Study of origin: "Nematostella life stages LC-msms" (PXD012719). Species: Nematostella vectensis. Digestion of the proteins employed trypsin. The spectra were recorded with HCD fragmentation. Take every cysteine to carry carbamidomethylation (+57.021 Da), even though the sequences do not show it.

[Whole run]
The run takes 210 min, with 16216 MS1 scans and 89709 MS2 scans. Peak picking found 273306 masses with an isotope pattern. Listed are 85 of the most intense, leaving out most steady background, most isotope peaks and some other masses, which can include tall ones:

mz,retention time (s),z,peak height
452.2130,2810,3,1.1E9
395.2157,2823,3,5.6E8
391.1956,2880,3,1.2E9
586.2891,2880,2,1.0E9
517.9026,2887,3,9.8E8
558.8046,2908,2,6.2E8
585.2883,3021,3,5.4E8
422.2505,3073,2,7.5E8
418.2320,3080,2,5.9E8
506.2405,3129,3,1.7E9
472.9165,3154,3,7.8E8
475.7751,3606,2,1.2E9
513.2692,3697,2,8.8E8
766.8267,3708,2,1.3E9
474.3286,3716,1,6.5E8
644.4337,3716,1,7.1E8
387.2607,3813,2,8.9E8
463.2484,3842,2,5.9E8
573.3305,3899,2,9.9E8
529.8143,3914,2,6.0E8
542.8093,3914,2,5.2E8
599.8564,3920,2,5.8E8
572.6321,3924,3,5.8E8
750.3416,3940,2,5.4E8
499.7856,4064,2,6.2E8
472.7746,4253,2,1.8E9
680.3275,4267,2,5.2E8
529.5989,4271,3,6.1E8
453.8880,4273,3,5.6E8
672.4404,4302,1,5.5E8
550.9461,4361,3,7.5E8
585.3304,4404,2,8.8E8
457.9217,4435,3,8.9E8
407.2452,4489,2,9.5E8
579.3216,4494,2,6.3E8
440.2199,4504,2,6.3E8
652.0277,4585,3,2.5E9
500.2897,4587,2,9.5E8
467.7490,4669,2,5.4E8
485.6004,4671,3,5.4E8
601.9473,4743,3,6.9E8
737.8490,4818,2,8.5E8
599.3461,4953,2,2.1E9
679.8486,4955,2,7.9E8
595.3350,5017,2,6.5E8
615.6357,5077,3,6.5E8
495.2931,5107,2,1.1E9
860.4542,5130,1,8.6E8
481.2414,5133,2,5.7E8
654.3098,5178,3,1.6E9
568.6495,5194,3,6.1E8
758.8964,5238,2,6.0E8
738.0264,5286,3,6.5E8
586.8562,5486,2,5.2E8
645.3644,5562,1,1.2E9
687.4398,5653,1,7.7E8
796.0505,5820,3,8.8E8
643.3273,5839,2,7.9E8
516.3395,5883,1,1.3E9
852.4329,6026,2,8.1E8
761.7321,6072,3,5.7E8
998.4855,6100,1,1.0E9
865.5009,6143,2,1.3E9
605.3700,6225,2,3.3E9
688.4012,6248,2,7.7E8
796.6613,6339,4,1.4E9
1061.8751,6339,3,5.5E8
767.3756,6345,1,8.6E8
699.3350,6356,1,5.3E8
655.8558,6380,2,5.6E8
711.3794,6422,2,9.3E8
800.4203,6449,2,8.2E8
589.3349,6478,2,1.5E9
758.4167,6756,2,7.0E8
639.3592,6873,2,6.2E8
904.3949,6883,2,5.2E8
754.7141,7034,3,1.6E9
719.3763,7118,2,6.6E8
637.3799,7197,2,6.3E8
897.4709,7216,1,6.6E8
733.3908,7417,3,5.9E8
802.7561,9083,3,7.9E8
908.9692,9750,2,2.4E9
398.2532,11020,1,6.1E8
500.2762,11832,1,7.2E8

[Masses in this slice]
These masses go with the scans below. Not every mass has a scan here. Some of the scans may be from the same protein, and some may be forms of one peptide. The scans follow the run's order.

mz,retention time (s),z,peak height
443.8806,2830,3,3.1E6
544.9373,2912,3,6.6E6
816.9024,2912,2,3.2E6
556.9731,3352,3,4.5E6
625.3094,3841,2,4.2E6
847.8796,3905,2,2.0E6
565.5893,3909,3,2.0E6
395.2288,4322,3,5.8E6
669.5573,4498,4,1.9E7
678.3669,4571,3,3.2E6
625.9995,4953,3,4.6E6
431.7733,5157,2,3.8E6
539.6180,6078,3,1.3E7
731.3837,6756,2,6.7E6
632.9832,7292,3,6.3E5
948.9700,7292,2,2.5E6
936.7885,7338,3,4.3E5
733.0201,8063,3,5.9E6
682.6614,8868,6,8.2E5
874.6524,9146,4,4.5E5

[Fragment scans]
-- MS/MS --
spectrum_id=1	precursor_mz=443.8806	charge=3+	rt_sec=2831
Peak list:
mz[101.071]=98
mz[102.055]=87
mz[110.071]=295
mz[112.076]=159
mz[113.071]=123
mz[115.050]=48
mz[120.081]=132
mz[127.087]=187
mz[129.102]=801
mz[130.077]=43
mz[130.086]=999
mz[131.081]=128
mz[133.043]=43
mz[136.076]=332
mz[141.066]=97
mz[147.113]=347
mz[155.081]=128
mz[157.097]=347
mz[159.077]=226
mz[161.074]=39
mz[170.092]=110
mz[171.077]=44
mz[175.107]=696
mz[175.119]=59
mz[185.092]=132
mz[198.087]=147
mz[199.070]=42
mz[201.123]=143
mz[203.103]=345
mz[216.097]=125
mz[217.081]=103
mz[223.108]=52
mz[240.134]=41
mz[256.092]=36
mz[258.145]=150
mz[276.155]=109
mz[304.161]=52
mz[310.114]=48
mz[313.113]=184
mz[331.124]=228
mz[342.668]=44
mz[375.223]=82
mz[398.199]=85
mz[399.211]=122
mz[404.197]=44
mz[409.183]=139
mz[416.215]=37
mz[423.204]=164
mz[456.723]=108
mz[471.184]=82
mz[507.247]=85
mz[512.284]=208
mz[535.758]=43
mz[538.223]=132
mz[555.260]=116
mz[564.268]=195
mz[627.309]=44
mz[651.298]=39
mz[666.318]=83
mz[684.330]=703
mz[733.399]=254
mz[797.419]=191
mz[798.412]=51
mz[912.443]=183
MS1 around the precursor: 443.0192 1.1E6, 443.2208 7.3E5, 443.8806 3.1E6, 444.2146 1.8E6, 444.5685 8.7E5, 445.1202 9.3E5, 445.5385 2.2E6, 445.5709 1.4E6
Peptide call: TTGGTDIGDHVEK, probability 0.99
Source protein: Actin interacting protein 3-like C-terminal domain-containing protein (NEMVEDRAFT_v1g240865, A7RUX7)
Annotation: 147.113 is y(1), 276.155 is y(2), 375.223 is y(3), 512.284 is y(4), 627.309 is y(5), 684.330 is y(6), 342.668 is y(6)^2, 797.419 is y(7), 399.211 is y(7)^2, 912.443 is y(8), 456.723 is y(8)^2, 507.247 is y(9)^2, 535.758 is y(10)^2, 564.268 is y(11)^2, 203.103 is b(2), 129.102 is y(1)-H2O, 130.086 is y(1)-NH3, 258.145 is y(2)-H2O, 666.318 is y(6)-H2O, 555.260 is y(11)-H2O^2, 185.092 is b(2)-H2O, 175.107 is a(2), 115.050 is int(GG), 131.081 is int(TG-CO), 141.066 is int(TG-H2O), 159.077 is int(TG), 198.087 is int(TGG-H2O), 199.070 is int(TD-H2O), 216.097 is int(TGG), 217.081 is int(TD), 310.114 is int(GDH), 331.124 is int(GGTD), 409.183 is int(GDHV), 102.055 is imm(E), 110.071 is imm(H)

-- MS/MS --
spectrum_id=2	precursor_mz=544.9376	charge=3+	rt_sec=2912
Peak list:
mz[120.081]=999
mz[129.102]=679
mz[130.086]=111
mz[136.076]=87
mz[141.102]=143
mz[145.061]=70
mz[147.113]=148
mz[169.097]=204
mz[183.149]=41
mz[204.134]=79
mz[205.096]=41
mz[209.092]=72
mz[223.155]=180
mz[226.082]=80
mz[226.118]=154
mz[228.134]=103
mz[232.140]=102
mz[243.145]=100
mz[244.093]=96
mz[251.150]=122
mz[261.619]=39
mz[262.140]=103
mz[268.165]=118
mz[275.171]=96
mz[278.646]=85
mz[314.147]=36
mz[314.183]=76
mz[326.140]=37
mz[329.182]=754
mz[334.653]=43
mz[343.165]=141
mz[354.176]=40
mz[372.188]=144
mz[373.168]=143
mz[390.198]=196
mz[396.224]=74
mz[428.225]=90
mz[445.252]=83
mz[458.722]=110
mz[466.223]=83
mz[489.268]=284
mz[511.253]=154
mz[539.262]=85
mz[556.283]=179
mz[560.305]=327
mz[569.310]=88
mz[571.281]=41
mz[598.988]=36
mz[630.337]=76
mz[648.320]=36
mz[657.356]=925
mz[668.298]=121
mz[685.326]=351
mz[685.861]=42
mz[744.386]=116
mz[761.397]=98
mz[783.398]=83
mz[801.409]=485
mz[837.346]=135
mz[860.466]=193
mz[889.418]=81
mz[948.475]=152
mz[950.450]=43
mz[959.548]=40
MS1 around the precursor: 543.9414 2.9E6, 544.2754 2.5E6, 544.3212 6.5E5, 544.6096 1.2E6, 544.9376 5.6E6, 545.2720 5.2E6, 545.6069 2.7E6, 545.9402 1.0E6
Peptide call: NKANQEFGSPAVQDK, probability 0.99
Source protein: Uncharacterized protein (NEMVEDRAFT_v1g242082, A7S0Z4)
Annotation: 147.113 is y(1), 262.140 is y(2), 390.198 is y(3), 489.268 is y(4), 560.305 is y(5), 657.356 is y(6), 329.182 is y(6)^2, 744.386 is y(7), 801.409 is y(8), 948.475 is y(9), 539.262 is y(10)^2, 243.145 is b(2), 314.183 is b(3), 428.225 is b(4), 556.283 is b(5), 278.646 is b(5)^2, 685.326 is b(6), 343.165 is b(6)^2, 889.418 is b(8), 129.102 is y(1)-H2O, 130.086 is y(1)-NH3, 372.188 is y(3)-H2O, 373.168 is y(3)-NH3, 783.398 is y(8)-H2O, 226.118 is b(2)-NH3, 668.298 is b(6)-NH3, 334.653 is b(6)-NH3^2, 141.102 is int(PA-CO), 145.061 is int(GS), 169.097 is int(PA), 205.096 is int(FG), 228.134 is int(VQ), 244.093 is int(QD), 268.165 is int(PAV), 314.147 is int(ANQ), 396.224 is int(PAVQ), 511.253 is int(PAVQD), 120.081 is imm(F)

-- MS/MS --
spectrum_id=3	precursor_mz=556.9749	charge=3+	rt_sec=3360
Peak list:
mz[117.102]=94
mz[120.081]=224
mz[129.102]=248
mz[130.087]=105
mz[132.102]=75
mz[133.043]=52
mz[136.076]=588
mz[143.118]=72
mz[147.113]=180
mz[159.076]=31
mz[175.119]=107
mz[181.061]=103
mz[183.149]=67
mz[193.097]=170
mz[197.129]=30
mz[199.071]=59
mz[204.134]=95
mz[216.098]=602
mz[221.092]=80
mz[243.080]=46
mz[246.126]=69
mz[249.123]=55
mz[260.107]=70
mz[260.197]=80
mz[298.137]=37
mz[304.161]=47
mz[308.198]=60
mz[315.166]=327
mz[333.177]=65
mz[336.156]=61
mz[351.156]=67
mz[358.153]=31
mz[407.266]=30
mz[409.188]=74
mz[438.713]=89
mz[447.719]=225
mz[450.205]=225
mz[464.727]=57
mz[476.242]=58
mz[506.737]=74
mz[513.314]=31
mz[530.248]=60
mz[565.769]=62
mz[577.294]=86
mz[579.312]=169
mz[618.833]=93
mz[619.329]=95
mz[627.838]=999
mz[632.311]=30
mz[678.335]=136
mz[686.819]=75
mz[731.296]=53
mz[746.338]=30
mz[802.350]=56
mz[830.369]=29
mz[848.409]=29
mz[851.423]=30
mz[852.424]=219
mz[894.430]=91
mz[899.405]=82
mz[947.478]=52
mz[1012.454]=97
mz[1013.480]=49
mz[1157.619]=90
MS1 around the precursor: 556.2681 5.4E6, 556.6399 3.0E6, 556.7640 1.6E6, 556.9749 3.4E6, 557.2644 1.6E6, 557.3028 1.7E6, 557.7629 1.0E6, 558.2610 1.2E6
Peptide call: SQVVPPIVNASKDEGK selected as M+1, probability 0.99
Source protein: Uncharacterized protein (NEMVEDRAFT_v1g242082, A7S0Z4)
Annotation: 147.113 is y(1), 204.134 is y(2), 333.177 is y(3), 848.409 is y(8), 947.478 is y(9), 1157.619 is y(11), 579.312 is y(11)^2, 627.838 is y(12)^2, 216.098 is b(2), 315.166 is b(3), 129.102 is y(1)-H2O, 130.087 is y(1)-NH3, 618.833 is y(12)-H2O^2, 619.329 is y(12)-NH3^2, 199.071 is b(2)-NH3, 298.137 is b(3)-NH3, 308.198 is int(PPI), 407.266 is int(VPPI)

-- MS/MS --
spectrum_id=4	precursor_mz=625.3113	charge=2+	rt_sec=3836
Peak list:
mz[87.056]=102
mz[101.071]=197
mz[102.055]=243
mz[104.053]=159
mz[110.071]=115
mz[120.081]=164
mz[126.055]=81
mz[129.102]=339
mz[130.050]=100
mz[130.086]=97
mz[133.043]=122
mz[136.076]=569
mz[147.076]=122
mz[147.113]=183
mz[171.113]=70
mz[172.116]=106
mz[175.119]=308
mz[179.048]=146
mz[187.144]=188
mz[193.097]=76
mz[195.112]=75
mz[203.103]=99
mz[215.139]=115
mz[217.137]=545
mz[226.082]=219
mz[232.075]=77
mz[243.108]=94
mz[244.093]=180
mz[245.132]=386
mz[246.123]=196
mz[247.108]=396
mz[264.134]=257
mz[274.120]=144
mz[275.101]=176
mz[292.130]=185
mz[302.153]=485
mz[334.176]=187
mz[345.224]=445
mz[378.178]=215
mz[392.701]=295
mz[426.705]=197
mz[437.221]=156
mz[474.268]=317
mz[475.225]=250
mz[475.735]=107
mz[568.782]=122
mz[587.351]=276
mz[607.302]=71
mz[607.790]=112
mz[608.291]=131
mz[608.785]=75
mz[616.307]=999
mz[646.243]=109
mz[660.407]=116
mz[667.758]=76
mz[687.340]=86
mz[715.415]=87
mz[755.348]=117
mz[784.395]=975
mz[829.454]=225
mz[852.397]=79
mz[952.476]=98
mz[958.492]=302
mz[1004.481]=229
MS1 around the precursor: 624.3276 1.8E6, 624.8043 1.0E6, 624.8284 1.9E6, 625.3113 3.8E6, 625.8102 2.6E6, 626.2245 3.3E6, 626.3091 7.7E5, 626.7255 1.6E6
Peptide call: QYENQLEGLR, probability 0.99
Source protein: Charged multivesicular body protein 5 (NEMVEDRAFT_v1g233999, A7RHP5)
Annotation: 175.119 is y(1), 345.224 is y(3), 474.268 is y(4), 587.351 is y(5), 715.415 is y(6), 829.454 is y(7), 958.492 is y(8), 292.130 is b(2), 274.120 is b(2)-H2O, 275.101 is b(2)-NH3, 646.243 is b(5)-NH3, 101.071 is a(1), 264.134 is a(2), 616.307 is parent-H2O^2, 87.056 is imm(N), 102.055 is imm(E), 136.076 is imm(Y)

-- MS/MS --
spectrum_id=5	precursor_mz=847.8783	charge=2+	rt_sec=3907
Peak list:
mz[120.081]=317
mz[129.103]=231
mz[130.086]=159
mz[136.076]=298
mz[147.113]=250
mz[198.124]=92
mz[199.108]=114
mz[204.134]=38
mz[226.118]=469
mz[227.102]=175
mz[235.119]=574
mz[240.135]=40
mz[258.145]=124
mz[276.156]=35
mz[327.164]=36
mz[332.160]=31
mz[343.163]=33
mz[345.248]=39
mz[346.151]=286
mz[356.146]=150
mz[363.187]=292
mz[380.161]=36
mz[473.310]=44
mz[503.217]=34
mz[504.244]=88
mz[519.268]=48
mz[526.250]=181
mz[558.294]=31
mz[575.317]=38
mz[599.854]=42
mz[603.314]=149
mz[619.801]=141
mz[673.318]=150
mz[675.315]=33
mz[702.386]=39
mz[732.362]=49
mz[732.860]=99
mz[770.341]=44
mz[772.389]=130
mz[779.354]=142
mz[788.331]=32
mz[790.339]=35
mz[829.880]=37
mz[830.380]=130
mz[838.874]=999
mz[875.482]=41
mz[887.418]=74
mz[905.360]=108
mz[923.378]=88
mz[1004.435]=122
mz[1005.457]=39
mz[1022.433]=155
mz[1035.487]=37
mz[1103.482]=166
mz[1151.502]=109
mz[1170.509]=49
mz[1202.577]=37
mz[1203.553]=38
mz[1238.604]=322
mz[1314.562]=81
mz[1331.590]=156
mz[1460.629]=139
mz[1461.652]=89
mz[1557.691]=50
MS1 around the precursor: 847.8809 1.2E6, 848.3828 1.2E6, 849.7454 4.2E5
Peptide call: HPEEVTDDVFYSEK, probability 0.99
Source protein: ornithine carbamoyltransferase (NEMVEDRAFT_v1g182282, A7RV06)
Annotation: 147.113 is y(1), 276.156 is y(2), 363.187 is y(3), 526.250 is y(4), 673.318 is y(5), 772.389 is y(6), 887.418 is y(7), 1103.482 is y(9), 1202.577 is y(10), 1331.590 is y(11), 1460.629 is y(12), 1557.691 is y(13), 779.354 is y(13)^2, 235.119 is b(2), 923.378 is b(8), 1022.433 is b(9), 129.103 is y(1)-H2O, 130.086 is y(1)-NH3, 258.145 is y(2)-H2O, 770.341 is y(13)-H2O^2, 346.151 is b(3)-H2O, 675.315 is b(6)-H2O, 790.339 is b(7)-H2O, 905.360 is b(8)-H2O, 1004.435 is b(9)-H2O, 1151.502 is b(10)-H2O, 1314.562 is b(11)-H2O, 838.874 is parent-H2O^2, 199.108 is int(PE-CO), 227.102 is int(PE), 356.146 is int(PEE), 120.081 is imm(F), 136.076 is imm(Y)

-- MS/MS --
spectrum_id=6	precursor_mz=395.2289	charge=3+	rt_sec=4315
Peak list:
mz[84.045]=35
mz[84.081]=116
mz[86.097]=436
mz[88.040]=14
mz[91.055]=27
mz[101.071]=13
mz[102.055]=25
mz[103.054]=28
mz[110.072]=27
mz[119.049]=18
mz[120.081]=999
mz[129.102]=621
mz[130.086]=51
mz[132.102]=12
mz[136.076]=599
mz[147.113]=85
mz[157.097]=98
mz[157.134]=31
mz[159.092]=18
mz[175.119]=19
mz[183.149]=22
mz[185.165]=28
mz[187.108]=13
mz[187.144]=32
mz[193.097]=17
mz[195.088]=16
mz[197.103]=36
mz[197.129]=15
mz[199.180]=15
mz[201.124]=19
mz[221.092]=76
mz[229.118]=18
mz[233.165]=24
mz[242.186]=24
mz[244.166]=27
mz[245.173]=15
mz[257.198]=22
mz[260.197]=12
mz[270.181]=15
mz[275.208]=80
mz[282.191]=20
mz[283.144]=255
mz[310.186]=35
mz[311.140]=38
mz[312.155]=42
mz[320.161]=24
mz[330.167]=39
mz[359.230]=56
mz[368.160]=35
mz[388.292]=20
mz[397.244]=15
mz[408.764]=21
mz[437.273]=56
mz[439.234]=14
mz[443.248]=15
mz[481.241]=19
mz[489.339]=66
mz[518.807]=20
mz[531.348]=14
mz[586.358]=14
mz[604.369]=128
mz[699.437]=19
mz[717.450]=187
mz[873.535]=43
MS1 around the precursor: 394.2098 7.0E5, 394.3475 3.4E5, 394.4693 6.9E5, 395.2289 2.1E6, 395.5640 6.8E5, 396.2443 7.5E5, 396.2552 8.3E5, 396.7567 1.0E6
Peptide call: FYGVLDTIKK, probability 0.99
Source protein: Uncharacterized protein (NEMVEDRAFT_v1g242082, A7S0Z4)
Annotation: 147.113 is y(1), 275.208 is y(2), 388.292 is y(3), 489.339 is y(4), 245.173 is y(4)^2, 604.369 is y(5), 717.450 is y(6), 359.230 is y(6)^2, 408.764 is y(7)^2, 873.535 is y(8), 437.273 is y(8)^2, 518.807 is y(9)^2, 311.140 is b(2), 368.160 is b(3), 129.102 is y(1)-H2O, 130.086 is y(1)-NH3, 257.198 is y(2)-H2O, 586.358 is y(5)-H2O, 699.437 is y(6)-H2O, 283.144 is a(2), 157.097 is int(GV), 193.097 is int(YG-CO), 201.124 is int(LD-CO), 221.092 is int(YG), 229.118 is int(LD), 242.186 is int(IK), 270.181 is int(GVL), 312.155 is int(LDT-H2O), 320.161 is int(YGV), 330.167 is int(LDT), 443.248 is int(LDTI), 84.081 is imm(K-NH3), 86.097 is imm(L/I), 88.040 is imm(D), 120.081 is imm(F), 136.076 is imm(Y)

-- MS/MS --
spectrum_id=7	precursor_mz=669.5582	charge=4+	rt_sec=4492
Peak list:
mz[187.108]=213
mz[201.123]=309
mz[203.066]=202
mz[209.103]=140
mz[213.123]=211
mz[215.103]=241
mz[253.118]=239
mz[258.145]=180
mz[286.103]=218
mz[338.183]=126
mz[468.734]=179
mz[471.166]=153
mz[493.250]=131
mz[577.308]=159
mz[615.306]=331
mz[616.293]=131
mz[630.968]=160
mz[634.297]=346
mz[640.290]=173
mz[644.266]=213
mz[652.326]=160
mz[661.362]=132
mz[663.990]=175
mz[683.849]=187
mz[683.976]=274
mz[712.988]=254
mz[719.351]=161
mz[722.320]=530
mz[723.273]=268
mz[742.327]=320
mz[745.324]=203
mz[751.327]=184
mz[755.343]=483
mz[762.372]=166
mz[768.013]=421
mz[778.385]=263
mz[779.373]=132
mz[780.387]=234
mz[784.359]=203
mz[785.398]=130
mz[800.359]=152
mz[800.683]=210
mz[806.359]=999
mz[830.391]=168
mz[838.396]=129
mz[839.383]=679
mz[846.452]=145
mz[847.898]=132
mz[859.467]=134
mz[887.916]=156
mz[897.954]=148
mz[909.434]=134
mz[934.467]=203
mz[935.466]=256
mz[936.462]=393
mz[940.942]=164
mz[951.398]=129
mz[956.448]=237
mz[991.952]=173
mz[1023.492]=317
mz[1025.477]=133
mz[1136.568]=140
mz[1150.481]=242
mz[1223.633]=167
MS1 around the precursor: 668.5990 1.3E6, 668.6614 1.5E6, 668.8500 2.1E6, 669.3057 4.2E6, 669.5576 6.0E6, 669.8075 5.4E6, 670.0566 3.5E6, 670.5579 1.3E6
Peptide call: SAVDSTMAHYKPVHAQLDSHMDSF selected as M+1, probability 0.99
Source protein: Uncharacterized protein (NEMVEDRAFT_v1g242082, A7S0Z4)
Annotation: 253.118 is y(2), 723.273 is y(6), 951.398 is y(8), 1150.481 is y(10), 644.266 is y(11)^2, 742.327 is y(13)^2, 887.916 is y(15)^2, 956.448 is y(16)^2, 991.952 is y(17)^2, 768.013 is y(20)^3, 806.359 is y(21)^3, 839.383 is y(22)^3, 258.145 is b(3), 745.324 is b(8)-H2O, 471.166 is int(DSHM)

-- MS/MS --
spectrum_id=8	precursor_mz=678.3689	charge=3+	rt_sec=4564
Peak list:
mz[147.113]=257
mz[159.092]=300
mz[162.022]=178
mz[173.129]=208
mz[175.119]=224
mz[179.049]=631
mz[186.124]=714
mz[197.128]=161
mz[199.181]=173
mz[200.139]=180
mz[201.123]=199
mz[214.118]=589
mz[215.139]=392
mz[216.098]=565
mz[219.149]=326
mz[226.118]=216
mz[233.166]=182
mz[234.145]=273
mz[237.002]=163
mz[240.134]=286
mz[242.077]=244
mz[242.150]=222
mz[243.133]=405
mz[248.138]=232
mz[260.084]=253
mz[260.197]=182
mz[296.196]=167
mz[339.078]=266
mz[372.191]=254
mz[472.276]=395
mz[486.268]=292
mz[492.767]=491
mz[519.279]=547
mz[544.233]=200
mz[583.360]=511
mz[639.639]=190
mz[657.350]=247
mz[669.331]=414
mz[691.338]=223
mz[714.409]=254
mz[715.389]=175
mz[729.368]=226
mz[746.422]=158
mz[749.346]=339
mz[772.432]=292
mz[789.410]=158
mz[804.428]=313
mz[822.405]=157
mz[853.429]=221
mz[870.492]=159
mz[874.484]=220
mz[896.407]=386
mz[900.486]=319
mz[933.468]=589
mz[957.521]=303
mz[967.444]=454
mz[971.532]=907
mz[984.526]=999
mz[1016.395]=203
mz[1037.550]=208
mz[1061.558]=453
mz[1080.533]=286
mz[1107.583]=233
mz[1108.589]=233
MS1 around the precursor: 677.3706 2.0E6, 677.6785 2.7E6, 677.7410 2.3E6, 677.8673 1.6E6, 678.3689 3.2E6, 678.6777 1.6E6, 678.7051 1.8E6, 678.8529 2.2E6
Peptide call: RYEELLEKPGAYPTLPR selected as M+1, probability 0.99
Source protein: Actin interacting protein 3-like C-terminal domain-containing protein (NEMVEDRAFT_v1g240865, A7RUX7)
Annotation: 175.119 is y(1), 583.360 is y(5), 746.422 is y(6), 874.484 is y(8), 971.532 is y(9), 486.268 is y(9)^2, 691.338 is b(5), 804.428 is b(6), 933.468 is b(7), 1061.558 is b(8)

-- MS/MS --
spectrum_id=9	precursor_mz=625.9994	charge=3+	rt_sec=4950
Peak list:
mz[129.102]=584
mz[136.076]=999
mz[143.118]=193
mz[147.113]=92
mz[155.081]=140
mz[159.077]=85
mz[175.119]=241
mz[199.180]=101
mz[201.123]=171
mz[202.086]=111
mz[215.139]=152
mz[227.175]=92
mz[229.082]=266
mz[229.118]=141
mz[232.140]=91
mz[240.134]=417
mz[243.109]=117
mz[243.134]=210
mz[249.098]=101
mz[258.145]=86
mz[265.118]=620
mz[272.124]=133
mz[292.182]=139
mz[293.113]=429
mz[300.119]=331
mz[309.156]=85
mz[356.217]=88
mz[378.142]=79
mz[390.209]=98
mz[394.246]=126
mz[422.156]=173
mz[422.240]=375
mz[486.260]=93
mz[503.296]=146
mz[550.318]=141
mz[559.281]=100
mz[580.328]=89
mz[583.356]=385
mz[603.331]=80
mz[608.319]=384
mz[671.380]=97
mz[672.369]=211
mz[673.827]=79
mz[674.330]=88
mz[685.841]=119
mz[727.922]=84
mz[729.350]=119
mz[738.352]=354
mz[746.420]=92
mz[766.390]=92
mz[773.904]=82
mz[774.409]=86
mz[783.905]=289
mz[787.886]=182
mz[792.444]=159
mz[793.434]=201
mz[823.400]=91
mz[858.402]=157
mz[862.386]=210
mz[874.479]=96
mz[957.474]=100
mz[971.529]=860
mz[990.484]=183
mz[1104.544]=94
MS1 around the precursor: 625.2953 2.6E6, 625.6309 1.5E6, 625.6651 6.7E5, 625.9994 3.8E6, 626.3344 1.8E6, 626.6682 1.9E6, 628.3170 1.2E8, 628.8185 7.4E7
Peptide call: YEELLEKPGAYPTLPR, probability 0.99
Source protein: Actin interacting protein 3-like C-terminal domain-containing protein (NEMVEDRAFT_v1g240865, A7RUX7)
Annotation: 175.119 is y(1), 583.356 is y(5), 292.182 is y(5)^2, 746.420 is y(6), 874.479 is y(8), 971.529 is y(9), 550.318 is y(10)^2, 671.380 is y(12)^2, 727.922 is y(13)^2, 792.444 is y(14)^2, 293.113 is b(2), 422.156 is b(3), 265.118 is a(2), 356.217 is int(ELL), 136.076 is imm(Y)

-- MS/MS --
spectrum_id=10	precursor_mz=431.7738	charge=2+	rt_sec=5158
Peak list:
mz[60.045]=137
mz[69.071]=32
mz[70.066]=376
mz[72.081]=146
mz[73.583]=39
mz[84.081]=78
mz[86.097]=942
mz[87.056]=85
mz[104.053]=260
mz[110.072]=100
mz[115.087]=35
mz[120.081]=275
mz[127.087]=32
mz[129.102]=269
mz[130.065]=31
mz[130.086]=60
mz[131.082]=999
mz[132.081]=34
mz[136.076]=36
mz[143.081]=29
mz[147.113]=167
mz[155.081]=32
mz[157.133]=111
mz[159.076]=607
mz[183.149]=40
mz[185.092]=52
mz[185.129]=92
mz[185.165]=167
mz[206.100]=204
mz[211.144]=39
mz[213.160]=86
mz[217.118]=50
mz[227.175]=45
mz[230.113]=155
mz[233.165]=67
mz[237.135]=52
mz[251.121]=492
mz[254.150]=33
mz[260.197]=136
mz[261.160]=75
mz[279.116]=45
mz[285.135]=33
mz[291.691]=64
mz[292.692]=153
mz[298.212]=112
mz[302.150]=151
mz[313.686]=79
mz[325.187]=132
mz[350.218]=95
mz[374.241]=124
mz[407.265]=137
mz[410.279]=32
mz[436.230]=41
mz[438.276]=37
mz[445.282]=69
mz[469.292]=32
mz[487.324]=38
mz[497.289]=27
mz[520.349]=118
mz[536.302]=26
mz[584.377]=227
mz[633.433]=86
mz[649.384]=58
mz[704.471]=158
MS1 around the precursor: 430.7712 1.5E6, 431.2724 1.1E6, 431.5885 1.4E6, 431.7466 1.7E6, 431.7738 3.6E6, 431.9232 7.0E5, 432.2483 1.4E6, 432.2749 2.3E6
Peptide call: SAALIFLK, probability 0.99
Source protein: ornithine carbamoyltransferase (NEMVEDRAFT_v1g182282, A7RV06)
Annotation: 147.113 is y(1), 260.197 is y(2), 407.265 is y(3), 520.349 is y(4), 633.433 is y(5), 704.471 is y(6), 159.076 is b(2), 230.113 is b(3), 129.102 is y(1)-H2O, 130.086 is y(1)-NH3, 325.187 is b(4)-H2O, 438.276 is b(5)-H2O, 60.045 is a(1), 131.082 is a(2), 115.087 is int(AA-CO), 143.081 is int(AA), 157.133 is int(AL-CO), 185.129 is int(AL), 227.175 is int(LI), 233.165 is int(IF-CO), 261.160 is int(IF), 298.212 is int(ALI), 374.241 is int(LIF), 445.282 is int(ALIF), 487.324 is int(LIFL), 84.081 is imm(K-NH3), 86.097 is imm(L/I), 120.081 is imm(F)

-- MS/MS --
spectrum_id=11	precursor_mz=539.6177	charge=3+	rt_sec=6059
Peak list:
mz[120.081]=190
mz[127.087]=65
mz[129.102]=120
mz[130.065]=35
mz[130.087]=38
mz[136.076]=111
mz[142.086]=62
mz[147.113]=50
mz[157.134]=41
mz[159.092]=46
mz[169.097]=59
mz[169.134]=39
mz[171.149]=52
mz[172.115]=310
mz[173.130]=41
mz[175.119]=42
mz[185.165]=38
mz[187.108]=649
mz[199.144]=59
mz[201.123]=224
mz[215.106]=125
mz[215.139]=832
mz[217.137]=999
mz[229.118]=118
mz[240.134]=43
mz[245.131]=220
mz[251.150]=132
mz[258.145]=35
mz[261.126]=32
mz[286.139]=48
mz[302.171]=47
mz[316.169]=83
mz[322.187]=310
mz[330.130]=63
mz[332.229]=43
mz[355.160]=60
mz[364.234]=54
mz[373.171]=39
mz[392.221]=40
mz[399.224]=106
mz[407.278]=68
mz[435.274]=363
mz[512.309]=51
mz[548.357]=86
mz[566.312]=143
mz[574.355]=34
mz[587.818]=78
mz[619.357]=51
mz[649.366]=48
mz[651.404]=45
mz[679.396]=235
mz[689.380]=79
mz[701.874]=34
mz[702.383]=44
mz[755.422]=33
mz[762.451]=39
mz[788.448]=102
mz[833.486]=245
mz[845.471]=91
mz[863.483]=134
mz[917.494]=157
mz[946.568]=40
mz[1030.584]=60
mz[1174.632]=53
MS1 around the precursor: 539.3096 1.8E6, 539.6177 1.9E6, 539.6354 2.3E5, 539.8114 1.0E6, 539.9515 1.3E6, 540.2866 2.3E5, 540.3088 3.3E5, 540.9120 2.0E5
Peptide call: DVDLGSIEVDLEGKK, probability 0.99
Source protein: Uncharacterized protein (NEMVEDRAFT_v1g242082, A7S0Z4)
Annotation: 147.113 is y(1), 332.229 is y(3), 574.355 is y(5), 689.380 is y(6), 788.448 is y(7), 917.494 is y(8), 1030.584 is y(9), 1174.632 is y(11), 587.818 is y(11)^2, 701.874 is y(13)^2, 330.130 is b(3), 129.102 is y(1)-H2O, 130.087 is y(1)-NH3, 187.108 is a(2)

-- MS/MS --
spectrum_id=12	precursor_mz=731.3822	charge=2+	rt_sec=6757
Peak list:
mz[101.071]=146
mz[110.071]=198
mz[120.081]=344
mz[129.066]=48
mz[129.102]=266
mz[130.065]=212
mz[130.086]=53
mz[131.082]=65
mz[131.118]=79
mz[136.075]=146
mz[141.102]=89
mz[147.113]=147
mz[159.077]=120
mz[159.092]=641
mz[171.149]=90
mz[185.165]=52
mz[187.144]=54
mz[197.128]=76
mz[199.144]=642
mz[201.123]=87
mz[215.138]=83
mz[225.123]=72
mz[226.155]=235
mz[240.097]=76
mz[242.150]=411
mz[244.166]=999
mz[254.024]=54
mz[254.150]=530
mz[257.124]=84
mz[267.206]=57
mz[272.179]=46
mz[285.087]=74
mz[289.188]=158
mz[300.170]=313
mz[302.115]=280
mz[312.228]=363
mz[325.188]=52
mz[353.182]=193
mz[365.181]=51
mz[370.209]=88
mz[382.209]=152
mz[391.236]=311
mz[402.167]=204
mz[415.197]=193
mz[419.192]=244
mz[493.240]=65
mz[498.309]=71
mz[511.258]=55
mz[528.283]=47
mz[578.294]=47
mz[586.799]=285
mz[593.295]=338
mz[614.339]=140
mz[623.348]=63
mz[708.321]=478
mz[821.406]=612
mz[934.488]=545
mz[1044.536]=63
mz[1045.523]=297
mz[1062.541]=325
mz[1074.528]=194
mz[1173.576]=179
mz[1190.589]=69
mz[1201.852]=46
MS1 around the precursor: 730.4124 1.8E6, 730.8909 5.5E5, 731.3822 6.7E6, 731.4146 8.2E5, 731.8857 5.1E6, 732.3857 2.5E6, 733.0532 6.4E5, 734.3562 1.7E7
Peptide call: GTLQQLLDSDFPK, probability 0.99
Source protein: Uncharacterized protein (NEMVEDRAFT_v1g242082, A7S0Z4)
Annotation: 147.113 is y(1), 244.166 is y(2), 391.236 is y(3), 593.295 is y(5), 708.321 is y(6), 821.406 is y(7), 934.488 is y(8), 1062.541 is y(9), 1190.589 is y(10), 159.077 is b(2), 528.283 is b(5), 129.102 is y(1)-H2O, 130.086 is y(1)-NH3, 226.155 is y(2)-H2O, 1044.536 is y(9)-H2O, 1045.523 is y(9)-NH3, 1173.576 is y(10)-NH3, 586.799 is y(10)-H2O^2, 254.150 is b(3)-H2O, 382.209 is b(4)-H2O, 511.258 is b(5)-NH3, 623.348 is b(6)-H2O, 131.082 is a(2), 187.144 is int(TL-CO), 197.128 is int(TL-H2O), 215.138 is int(TL), 242.150 is int(LQ), 257.124 is int(QQ), 370.209 is int(LQQ), 101.071 is imm(Q), 120.081 is imm(F)

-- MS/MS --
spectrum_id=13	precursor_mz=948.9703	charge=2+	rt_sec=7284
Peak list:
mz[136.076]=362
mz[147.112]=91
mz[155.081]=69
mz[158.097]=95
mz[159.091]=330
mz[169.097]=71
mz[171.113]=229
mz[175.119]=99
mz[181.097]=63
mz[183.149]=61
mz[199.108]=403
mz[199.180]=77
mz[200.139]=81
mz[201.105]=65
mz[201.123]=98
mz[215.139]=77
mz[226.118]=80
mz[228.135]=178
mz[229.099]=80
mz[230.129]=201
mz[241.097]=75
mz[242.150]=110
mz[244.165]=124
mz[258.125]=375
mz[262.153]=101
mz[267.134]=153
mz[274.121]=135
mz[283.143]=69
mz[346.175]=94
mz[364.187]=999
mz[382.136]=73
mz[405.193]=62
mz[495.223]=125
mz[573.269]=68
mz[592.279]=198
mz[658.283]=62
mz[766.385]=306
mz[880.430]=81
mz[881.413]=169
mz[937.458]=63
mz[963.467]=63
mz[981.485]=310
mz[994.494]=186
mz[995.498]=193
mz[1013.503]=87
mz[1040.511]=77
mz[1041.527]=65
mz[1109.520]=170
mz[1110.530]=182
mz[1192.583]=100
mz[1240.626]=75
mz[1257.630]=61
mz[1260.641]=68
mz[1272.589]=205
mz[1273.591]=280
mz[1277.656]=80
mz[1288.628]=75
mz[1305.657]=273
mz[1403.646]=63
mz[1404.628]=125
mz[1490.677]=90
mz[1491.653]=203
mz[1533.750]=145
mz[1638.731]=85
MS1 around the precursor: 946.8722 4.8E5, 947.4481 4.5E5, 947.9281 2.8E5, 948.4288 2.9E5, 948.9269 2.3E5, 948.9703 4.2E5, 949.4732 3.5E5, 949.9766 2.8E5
Peptide call: LCLLENHTPNIPMPTF, probability 0.98
Source protein: ornithine carbamoyltransferase (NEMVEDRAFT_v1g182282, A7RV06)
Annotation: 267.134 is y(2), 364.187 is y(3), 495.223 is y(4), 592.279 is y(5), 274.121 is b(2), 880.430 is b(7), 981.485 is b(8), 1192.583 is b(10), 1305.657 is b(11), 1533.750 is b(13), 346.175 is y(3)-H2O, 963.467 is b(8)-H2O, 1288.628 is b(11)-NH3, 1277.656 is a(11)

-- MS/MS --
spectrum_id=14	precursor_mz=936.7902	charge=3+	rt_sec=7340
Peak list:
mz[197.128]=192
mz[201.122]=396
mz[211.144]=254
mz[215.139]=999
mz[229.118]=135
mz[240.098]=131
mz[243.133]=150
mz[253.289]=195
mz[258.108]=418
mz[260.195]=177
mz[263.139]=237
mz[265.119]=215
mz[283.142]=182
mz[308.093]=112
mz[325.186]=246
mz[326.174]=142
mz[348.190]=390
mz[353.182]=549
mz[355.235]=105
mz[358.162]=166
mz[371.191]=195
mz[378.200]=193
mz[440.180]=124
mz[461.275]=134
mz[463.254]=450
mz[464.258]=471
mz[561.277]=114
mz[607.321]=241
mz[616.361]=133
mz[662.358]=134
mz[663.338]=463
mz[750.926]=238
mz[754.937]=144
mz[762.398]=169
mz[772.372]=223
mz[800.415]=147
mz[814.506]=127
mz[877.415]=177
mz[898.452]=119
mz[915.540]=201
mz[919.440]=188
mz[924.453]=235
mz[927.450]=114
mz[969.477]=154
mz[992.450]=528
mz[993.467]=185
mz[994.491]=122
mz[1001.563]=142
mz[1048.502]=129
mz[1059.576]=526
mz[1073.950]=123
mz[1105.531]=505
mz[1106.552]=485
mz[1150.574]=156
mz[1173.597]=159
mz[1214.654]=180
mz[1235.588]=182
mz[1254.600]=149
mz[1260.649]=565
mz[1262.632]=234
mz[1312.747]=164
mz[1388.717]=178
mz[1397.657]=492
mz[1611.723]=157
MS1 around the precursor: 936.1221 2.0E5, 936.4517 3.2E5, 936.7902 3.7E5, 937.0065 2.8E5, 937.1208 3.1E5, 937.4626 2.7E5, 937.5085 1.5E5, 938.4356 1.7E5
Peptide call: TIYIKDPTCGIFYELDDVSDLSNK selected as M+2, probability 0.90
Source protein: Actin interacting protein 3-like C-terminal domain-containing protein (NEMVEDRAFT_v1g240865, A7RUX7)
Annotation: 348.190 is y(3), 461.275 is y(4), 663.338 is y(6), 762.398 is y(7), 877.415 is y(8), 992.450 is y(9), 1105.531 is y(10), 1397.657 is y(12), 215.139 is b(2), 378.200 is b(3), 1262.632 is b(11), 197.128 is b(2)-H2O, 358.162 is int(ELD), 440.180 is int(FYE)

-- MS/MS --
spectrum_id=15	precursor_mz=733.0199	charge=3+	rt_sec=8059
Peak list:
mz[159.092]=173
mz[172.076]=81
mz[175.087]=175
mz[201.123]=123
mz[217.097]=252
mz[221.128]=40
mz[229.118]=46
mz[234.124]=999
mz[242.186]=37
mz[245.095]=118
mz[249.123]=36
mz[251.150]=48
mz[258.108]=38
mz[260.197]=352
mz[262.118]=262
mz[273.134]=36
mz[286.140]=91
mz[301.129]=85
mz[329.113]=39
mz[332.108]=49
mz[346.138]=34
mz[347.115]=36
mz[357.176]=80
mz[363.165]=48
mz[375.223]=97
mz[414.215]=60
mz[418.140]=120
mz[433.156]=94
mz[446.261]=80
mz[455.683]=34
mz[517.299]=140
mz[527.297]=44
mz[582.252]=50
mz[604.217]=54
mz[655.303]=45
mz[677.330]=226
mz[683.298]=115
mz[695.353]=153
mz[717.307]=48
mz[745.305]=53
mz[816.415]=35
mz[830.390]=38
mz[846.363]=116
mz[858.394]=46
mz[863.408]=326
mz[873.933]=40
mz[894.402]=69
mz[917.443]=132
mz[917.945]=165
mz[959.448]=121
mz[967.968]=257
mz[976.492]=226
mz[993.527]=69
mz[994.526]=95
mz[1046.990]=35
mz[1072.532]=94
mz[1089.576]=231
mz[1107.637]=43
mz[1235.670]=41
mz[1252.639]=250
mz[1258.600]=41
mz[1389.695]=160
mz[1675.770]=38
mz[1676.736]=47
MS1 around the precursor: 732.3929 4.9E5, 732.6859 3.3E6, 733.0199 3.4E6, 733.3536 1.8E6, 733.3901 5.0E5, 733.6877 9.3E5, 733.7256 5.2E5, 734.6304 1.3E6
Peptide call: NFTSDEIHYLLWCAADLK selected as M+1, probability 0.99
Source protein: ornithine carbamoyltransferase (NEMVEDRAFT_v1g182282, A7RV06)
Annotation: 260.197 is y(2), 375.223 is y(3), 446.261 is y(4), 517.299 is y(5), 677.330 is y(6), 863.408 is y(7), 976.492 is y(8), 1089.576 is y(9), 1252.639 is y(10), 1389.695 is y(11), 695.353 is y(11)^2, 816.415 is y(13)^2, 873.933 is y(14)^2, 917.443 is y(15)^2, 967.968 is y(16)^2, 262.118 is b(2), 363.165 is b(3), 242.186 is y(2)-H2O, 245.095 is b(2)-NH3, 346.138 is b(3)-NH3, 234.124 is a(2), 201.123 is int(DL-CO), 221.128 is int(FT-CO), 229.118 is int(DL), 249.123 is int(FT), 251.150 is int(IH), 258.108 is int(AAD), 273.134 is int(HY-CO), 301.129 is int(HY), 332.108 is int(SDE), 347.115 is int(WC), 414.215 is int(IHY), 418.140 is int(CAAD), 433.156 is int(TSDE), 527.297 is int(IHYL), 159.092 is imm(W), 917.945 is y(15)^2 isotope

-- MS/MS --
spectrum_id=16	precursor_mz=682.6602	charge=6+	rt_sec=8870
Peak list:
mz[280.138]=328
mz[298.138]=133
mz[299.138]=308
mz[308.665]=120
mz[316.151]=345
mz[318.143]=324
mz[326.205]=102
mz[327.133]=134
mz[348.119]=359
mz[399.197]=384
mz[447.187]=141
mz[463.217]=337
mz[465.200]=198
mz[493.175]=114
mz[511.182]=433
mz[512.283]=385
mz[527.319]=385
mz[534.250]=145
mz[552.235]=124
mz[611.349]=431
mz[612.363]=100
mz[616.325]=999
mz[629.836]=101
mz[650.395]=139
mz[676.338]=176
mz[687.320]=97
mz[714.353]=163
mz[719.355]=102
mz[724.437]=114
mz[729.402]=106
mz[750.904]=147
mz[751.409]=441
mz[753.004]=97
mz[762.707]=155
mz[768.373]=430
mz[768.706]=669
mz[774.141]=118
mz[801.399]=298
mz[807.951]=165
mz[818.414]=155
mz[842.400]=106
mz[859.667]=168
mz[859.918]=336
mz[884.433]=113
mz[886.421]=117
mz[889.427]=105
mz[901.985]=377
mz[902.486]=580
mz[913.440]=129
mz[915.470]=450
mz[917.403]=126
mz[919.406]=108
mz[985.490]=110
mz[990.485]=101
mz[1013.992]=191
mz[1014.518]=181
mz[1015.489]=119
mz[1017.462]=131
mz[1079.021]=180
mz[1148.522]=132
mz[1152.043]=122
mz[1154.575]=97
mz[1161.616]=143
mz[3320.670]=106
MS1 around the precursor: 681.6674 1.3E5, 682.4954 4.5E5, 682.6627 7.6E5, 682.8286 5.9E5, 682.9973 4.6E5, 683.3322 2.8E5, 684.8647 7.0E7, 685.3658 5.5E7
Peptide call: DNYYVDDIKDIADFVFEMDKQTYGHDNLIVIHDK selected as M+2, probability 0.50; DN[Deamidated]YYVDDIKDIADFVFEMDKQTYGHDNLIVIHDK selected as M+1, probability 0.05
Source protein: Agmatine deiminase (NEMVEDRAFT_v1g246873, A7SR61), if the peptide is right
Annotation for the first candidate: 399.197 is y(3), 512.283 is y(4), 611.349 is y(5), 724.437 is y(6), 1013.992 is y(17)^2, 676.338 is y(17)^3, 719.355 is y(18)^3, 1152.043 is y(19)^2, 768.373 is y(19)^3, 801.399 is y(20)^3, 818.414 is y(14)-NH3^2, 768.706 is y(19)^3 isotope

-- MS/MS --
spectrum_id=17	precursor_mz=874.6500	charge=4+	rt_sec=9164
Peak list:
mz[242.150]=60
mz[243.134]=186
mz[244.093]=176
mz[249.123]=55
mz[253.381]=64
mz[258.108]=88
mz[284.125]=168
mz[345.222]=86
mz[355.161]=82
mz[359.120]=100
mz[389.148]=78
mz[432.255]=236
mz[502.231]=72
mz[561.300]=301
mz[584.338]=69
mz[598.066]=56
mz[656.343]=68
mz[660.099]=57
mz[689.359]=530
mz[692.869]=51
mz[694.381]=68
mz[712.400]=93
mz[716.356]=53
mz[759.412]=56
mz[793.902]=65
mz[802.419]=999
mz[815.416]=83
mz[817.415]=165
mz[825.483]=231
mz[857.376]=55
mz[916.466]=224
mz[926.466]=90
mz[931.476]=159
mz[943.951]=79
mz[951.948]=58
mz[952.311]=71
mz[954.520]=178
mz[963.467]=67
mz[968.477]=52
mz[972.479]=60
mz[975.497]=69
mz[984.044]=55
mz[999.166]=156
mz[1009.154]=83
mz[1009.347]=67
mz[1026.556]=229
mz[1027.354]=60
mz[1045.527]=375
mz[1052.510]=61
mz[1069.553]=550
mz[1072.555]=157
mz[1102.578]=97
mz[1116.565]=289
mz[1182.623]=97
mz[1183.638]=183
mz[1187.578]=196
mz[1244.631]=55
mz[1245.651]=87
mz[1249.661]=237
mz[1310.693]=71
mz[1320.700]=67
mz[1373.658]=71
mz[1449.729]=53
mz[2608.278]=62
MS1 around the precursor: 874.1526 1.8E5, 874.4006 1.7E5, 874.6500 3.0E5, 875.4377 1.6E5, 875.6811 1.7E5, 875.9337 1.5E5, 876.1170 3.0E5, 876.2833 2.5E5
Peptide call: KLNIDQIEDIQ[Deamidated]DDMADMMEQANEIQESLGR selected as M+2, probability 0.45; KLNIDQIEDIQDDMADMMEQANEIQESLGR selected as M+3, probability 0.40
Source protein: Charged multivesicular body protein 5 (NEMVEDRAFT_v1g233999, A7RHP5)
Annotation for the first candidate: 345.222 is y(3), 432.255 is y(4), 561.300 is y(5), 689.359 is y(6), 931.476 is y(8), 1045.527 is y(9), 1116.565 is y(10), 1244.631 is y(11), 1373.658 is y(12), 584.338 is b(5), 712.400 is b(6), 825.483 is b(7), 954.520 is b(8), 1069.553 is b(9), 1182.623 is b(10), 656.343 is b(11)^2, 694.381 is b(6)-H2O, 389.148 is int(MEQ)

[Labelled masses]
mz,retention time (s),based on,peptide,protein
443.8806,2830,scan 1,TTGGTDIGDHVEK,Actin interacting protein 3-like C-terminal domain-containing protein (A7RUX7)
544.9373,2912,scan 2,NKANQEFGSPAVQDK,Uncharacterized protein (A7S0Z4)
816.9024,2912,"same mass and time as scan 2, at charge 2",NKANQEFGSPAVQDK,Uncharacterized protein (A7S0Z4)
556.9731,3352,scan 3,SQVVPPIVNASKDEGK selected as M+1,Uncharacterized protein (A7S0Z4)
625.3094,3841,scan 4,QYENQLEGLR,Charged multivesicular body protein 5 (A7RHP5)
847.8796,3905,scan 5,HPEEVTDDVFYSEK,ornithine carbamoyltransferase (A7RV06)
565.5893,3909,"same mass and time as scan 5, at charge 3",HPEEVTDDVFYSEK,ornithine carbamoyltransferase (A7RV06)
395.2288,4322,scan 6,FYGVLDTIKK,Uncharacterized protein (A7S0Z4)
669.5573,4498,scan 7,SAVDSTMAHYKPVHAQLDSHMDSF selected as M+1,Uncharacterized protein (A7S0Z4)
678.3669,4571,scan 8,RYEELLEKPGAYPTLPR selected as M+1,Actin interacting protein 3-like C-terminal domain-containing protein (A7RUX7)
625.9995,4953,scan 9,YEELLEKPGAYPTLPR,Actin interacting protein 3-like C-terminal domain-containing protein (A7RUX7)
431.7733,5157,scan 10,SAALIFLK,ornithine carbamoyltransferase (A7RV06)
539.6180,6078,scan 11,DVDLGSIEVDLEGKK,Uncharacterized protein (A7S0Z4)
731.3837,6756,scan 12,GTLQQLLDSDFPK,Uncharacterized protein (A7S0Z4)
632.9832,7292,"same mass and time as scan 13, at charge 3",LCLLENHTPNIPMPTF,ornithine carbamoyltransferase (A7RV06)
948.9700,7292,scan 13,LCLLENHTPNIPMPTF,ornithine carbamoyltransferase (A7RV06)
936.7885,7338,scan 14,TIYIKDPTCGIFYELDDVSDLSNK selected as M+2,Actin interacting protein 3-like C-terminal domain-containing protein (A7RUX7)
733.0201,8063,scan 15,NFTSDEIHYLLWCAADLK selected as M+1,ornithine carbamoyltransferase (A7RV06)
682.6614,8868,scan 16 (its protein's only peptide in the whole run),DNYYVDDIKDIADFVFEMDKQTYGHDNLIVIHDK selected as M+2 (uncertain),"Agmatine deiminase (A7SR61), if the peptide is right (rests on one peptide)"
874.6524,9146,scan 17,KLNIDQIEDIQ[Deamidated]DDMADMMEQANEIQESLGR selected as M+2 (uncertain),Charged multivesicular body protein 5 (A7RHP5)

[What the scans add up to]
- Scans 1, 8, 9 and 14: 4 peptides of Actin interacting protein 3-like C-terminal domain-containing protein (NEMVEDRAFT_v1g240865, A7RUX7). These scans cover residues 79-91, 160-176 and 237-260 of its 771 residues.
- Scans 2, 3, 6, 7, 11 and 12: 6 peptides of Uncharacterized protein (NEMVEDRAFT_v1g242082, A7S0Z4). These scans cover residues 187-201, 210-219, 280-292, 339-354, 403-417 and 443-466 of its 466 residues.
- Scans 4 and 17: 2 peptides of Charged multivesicular body protein 5 (NEMVEDRAFT_v1g233999, A7RHP5). These scans cover residues 74-83 and 122-151 of its 224 residues.
- Scans 5, 10, 13 and 15: 4 peptides of ornithine carbamoyltransferase (NEMVEDRAFT_v1g182282, A7RV06). These scans cover residues 57-74, 96-103, 322-335 and 354-369 of its 369 residues.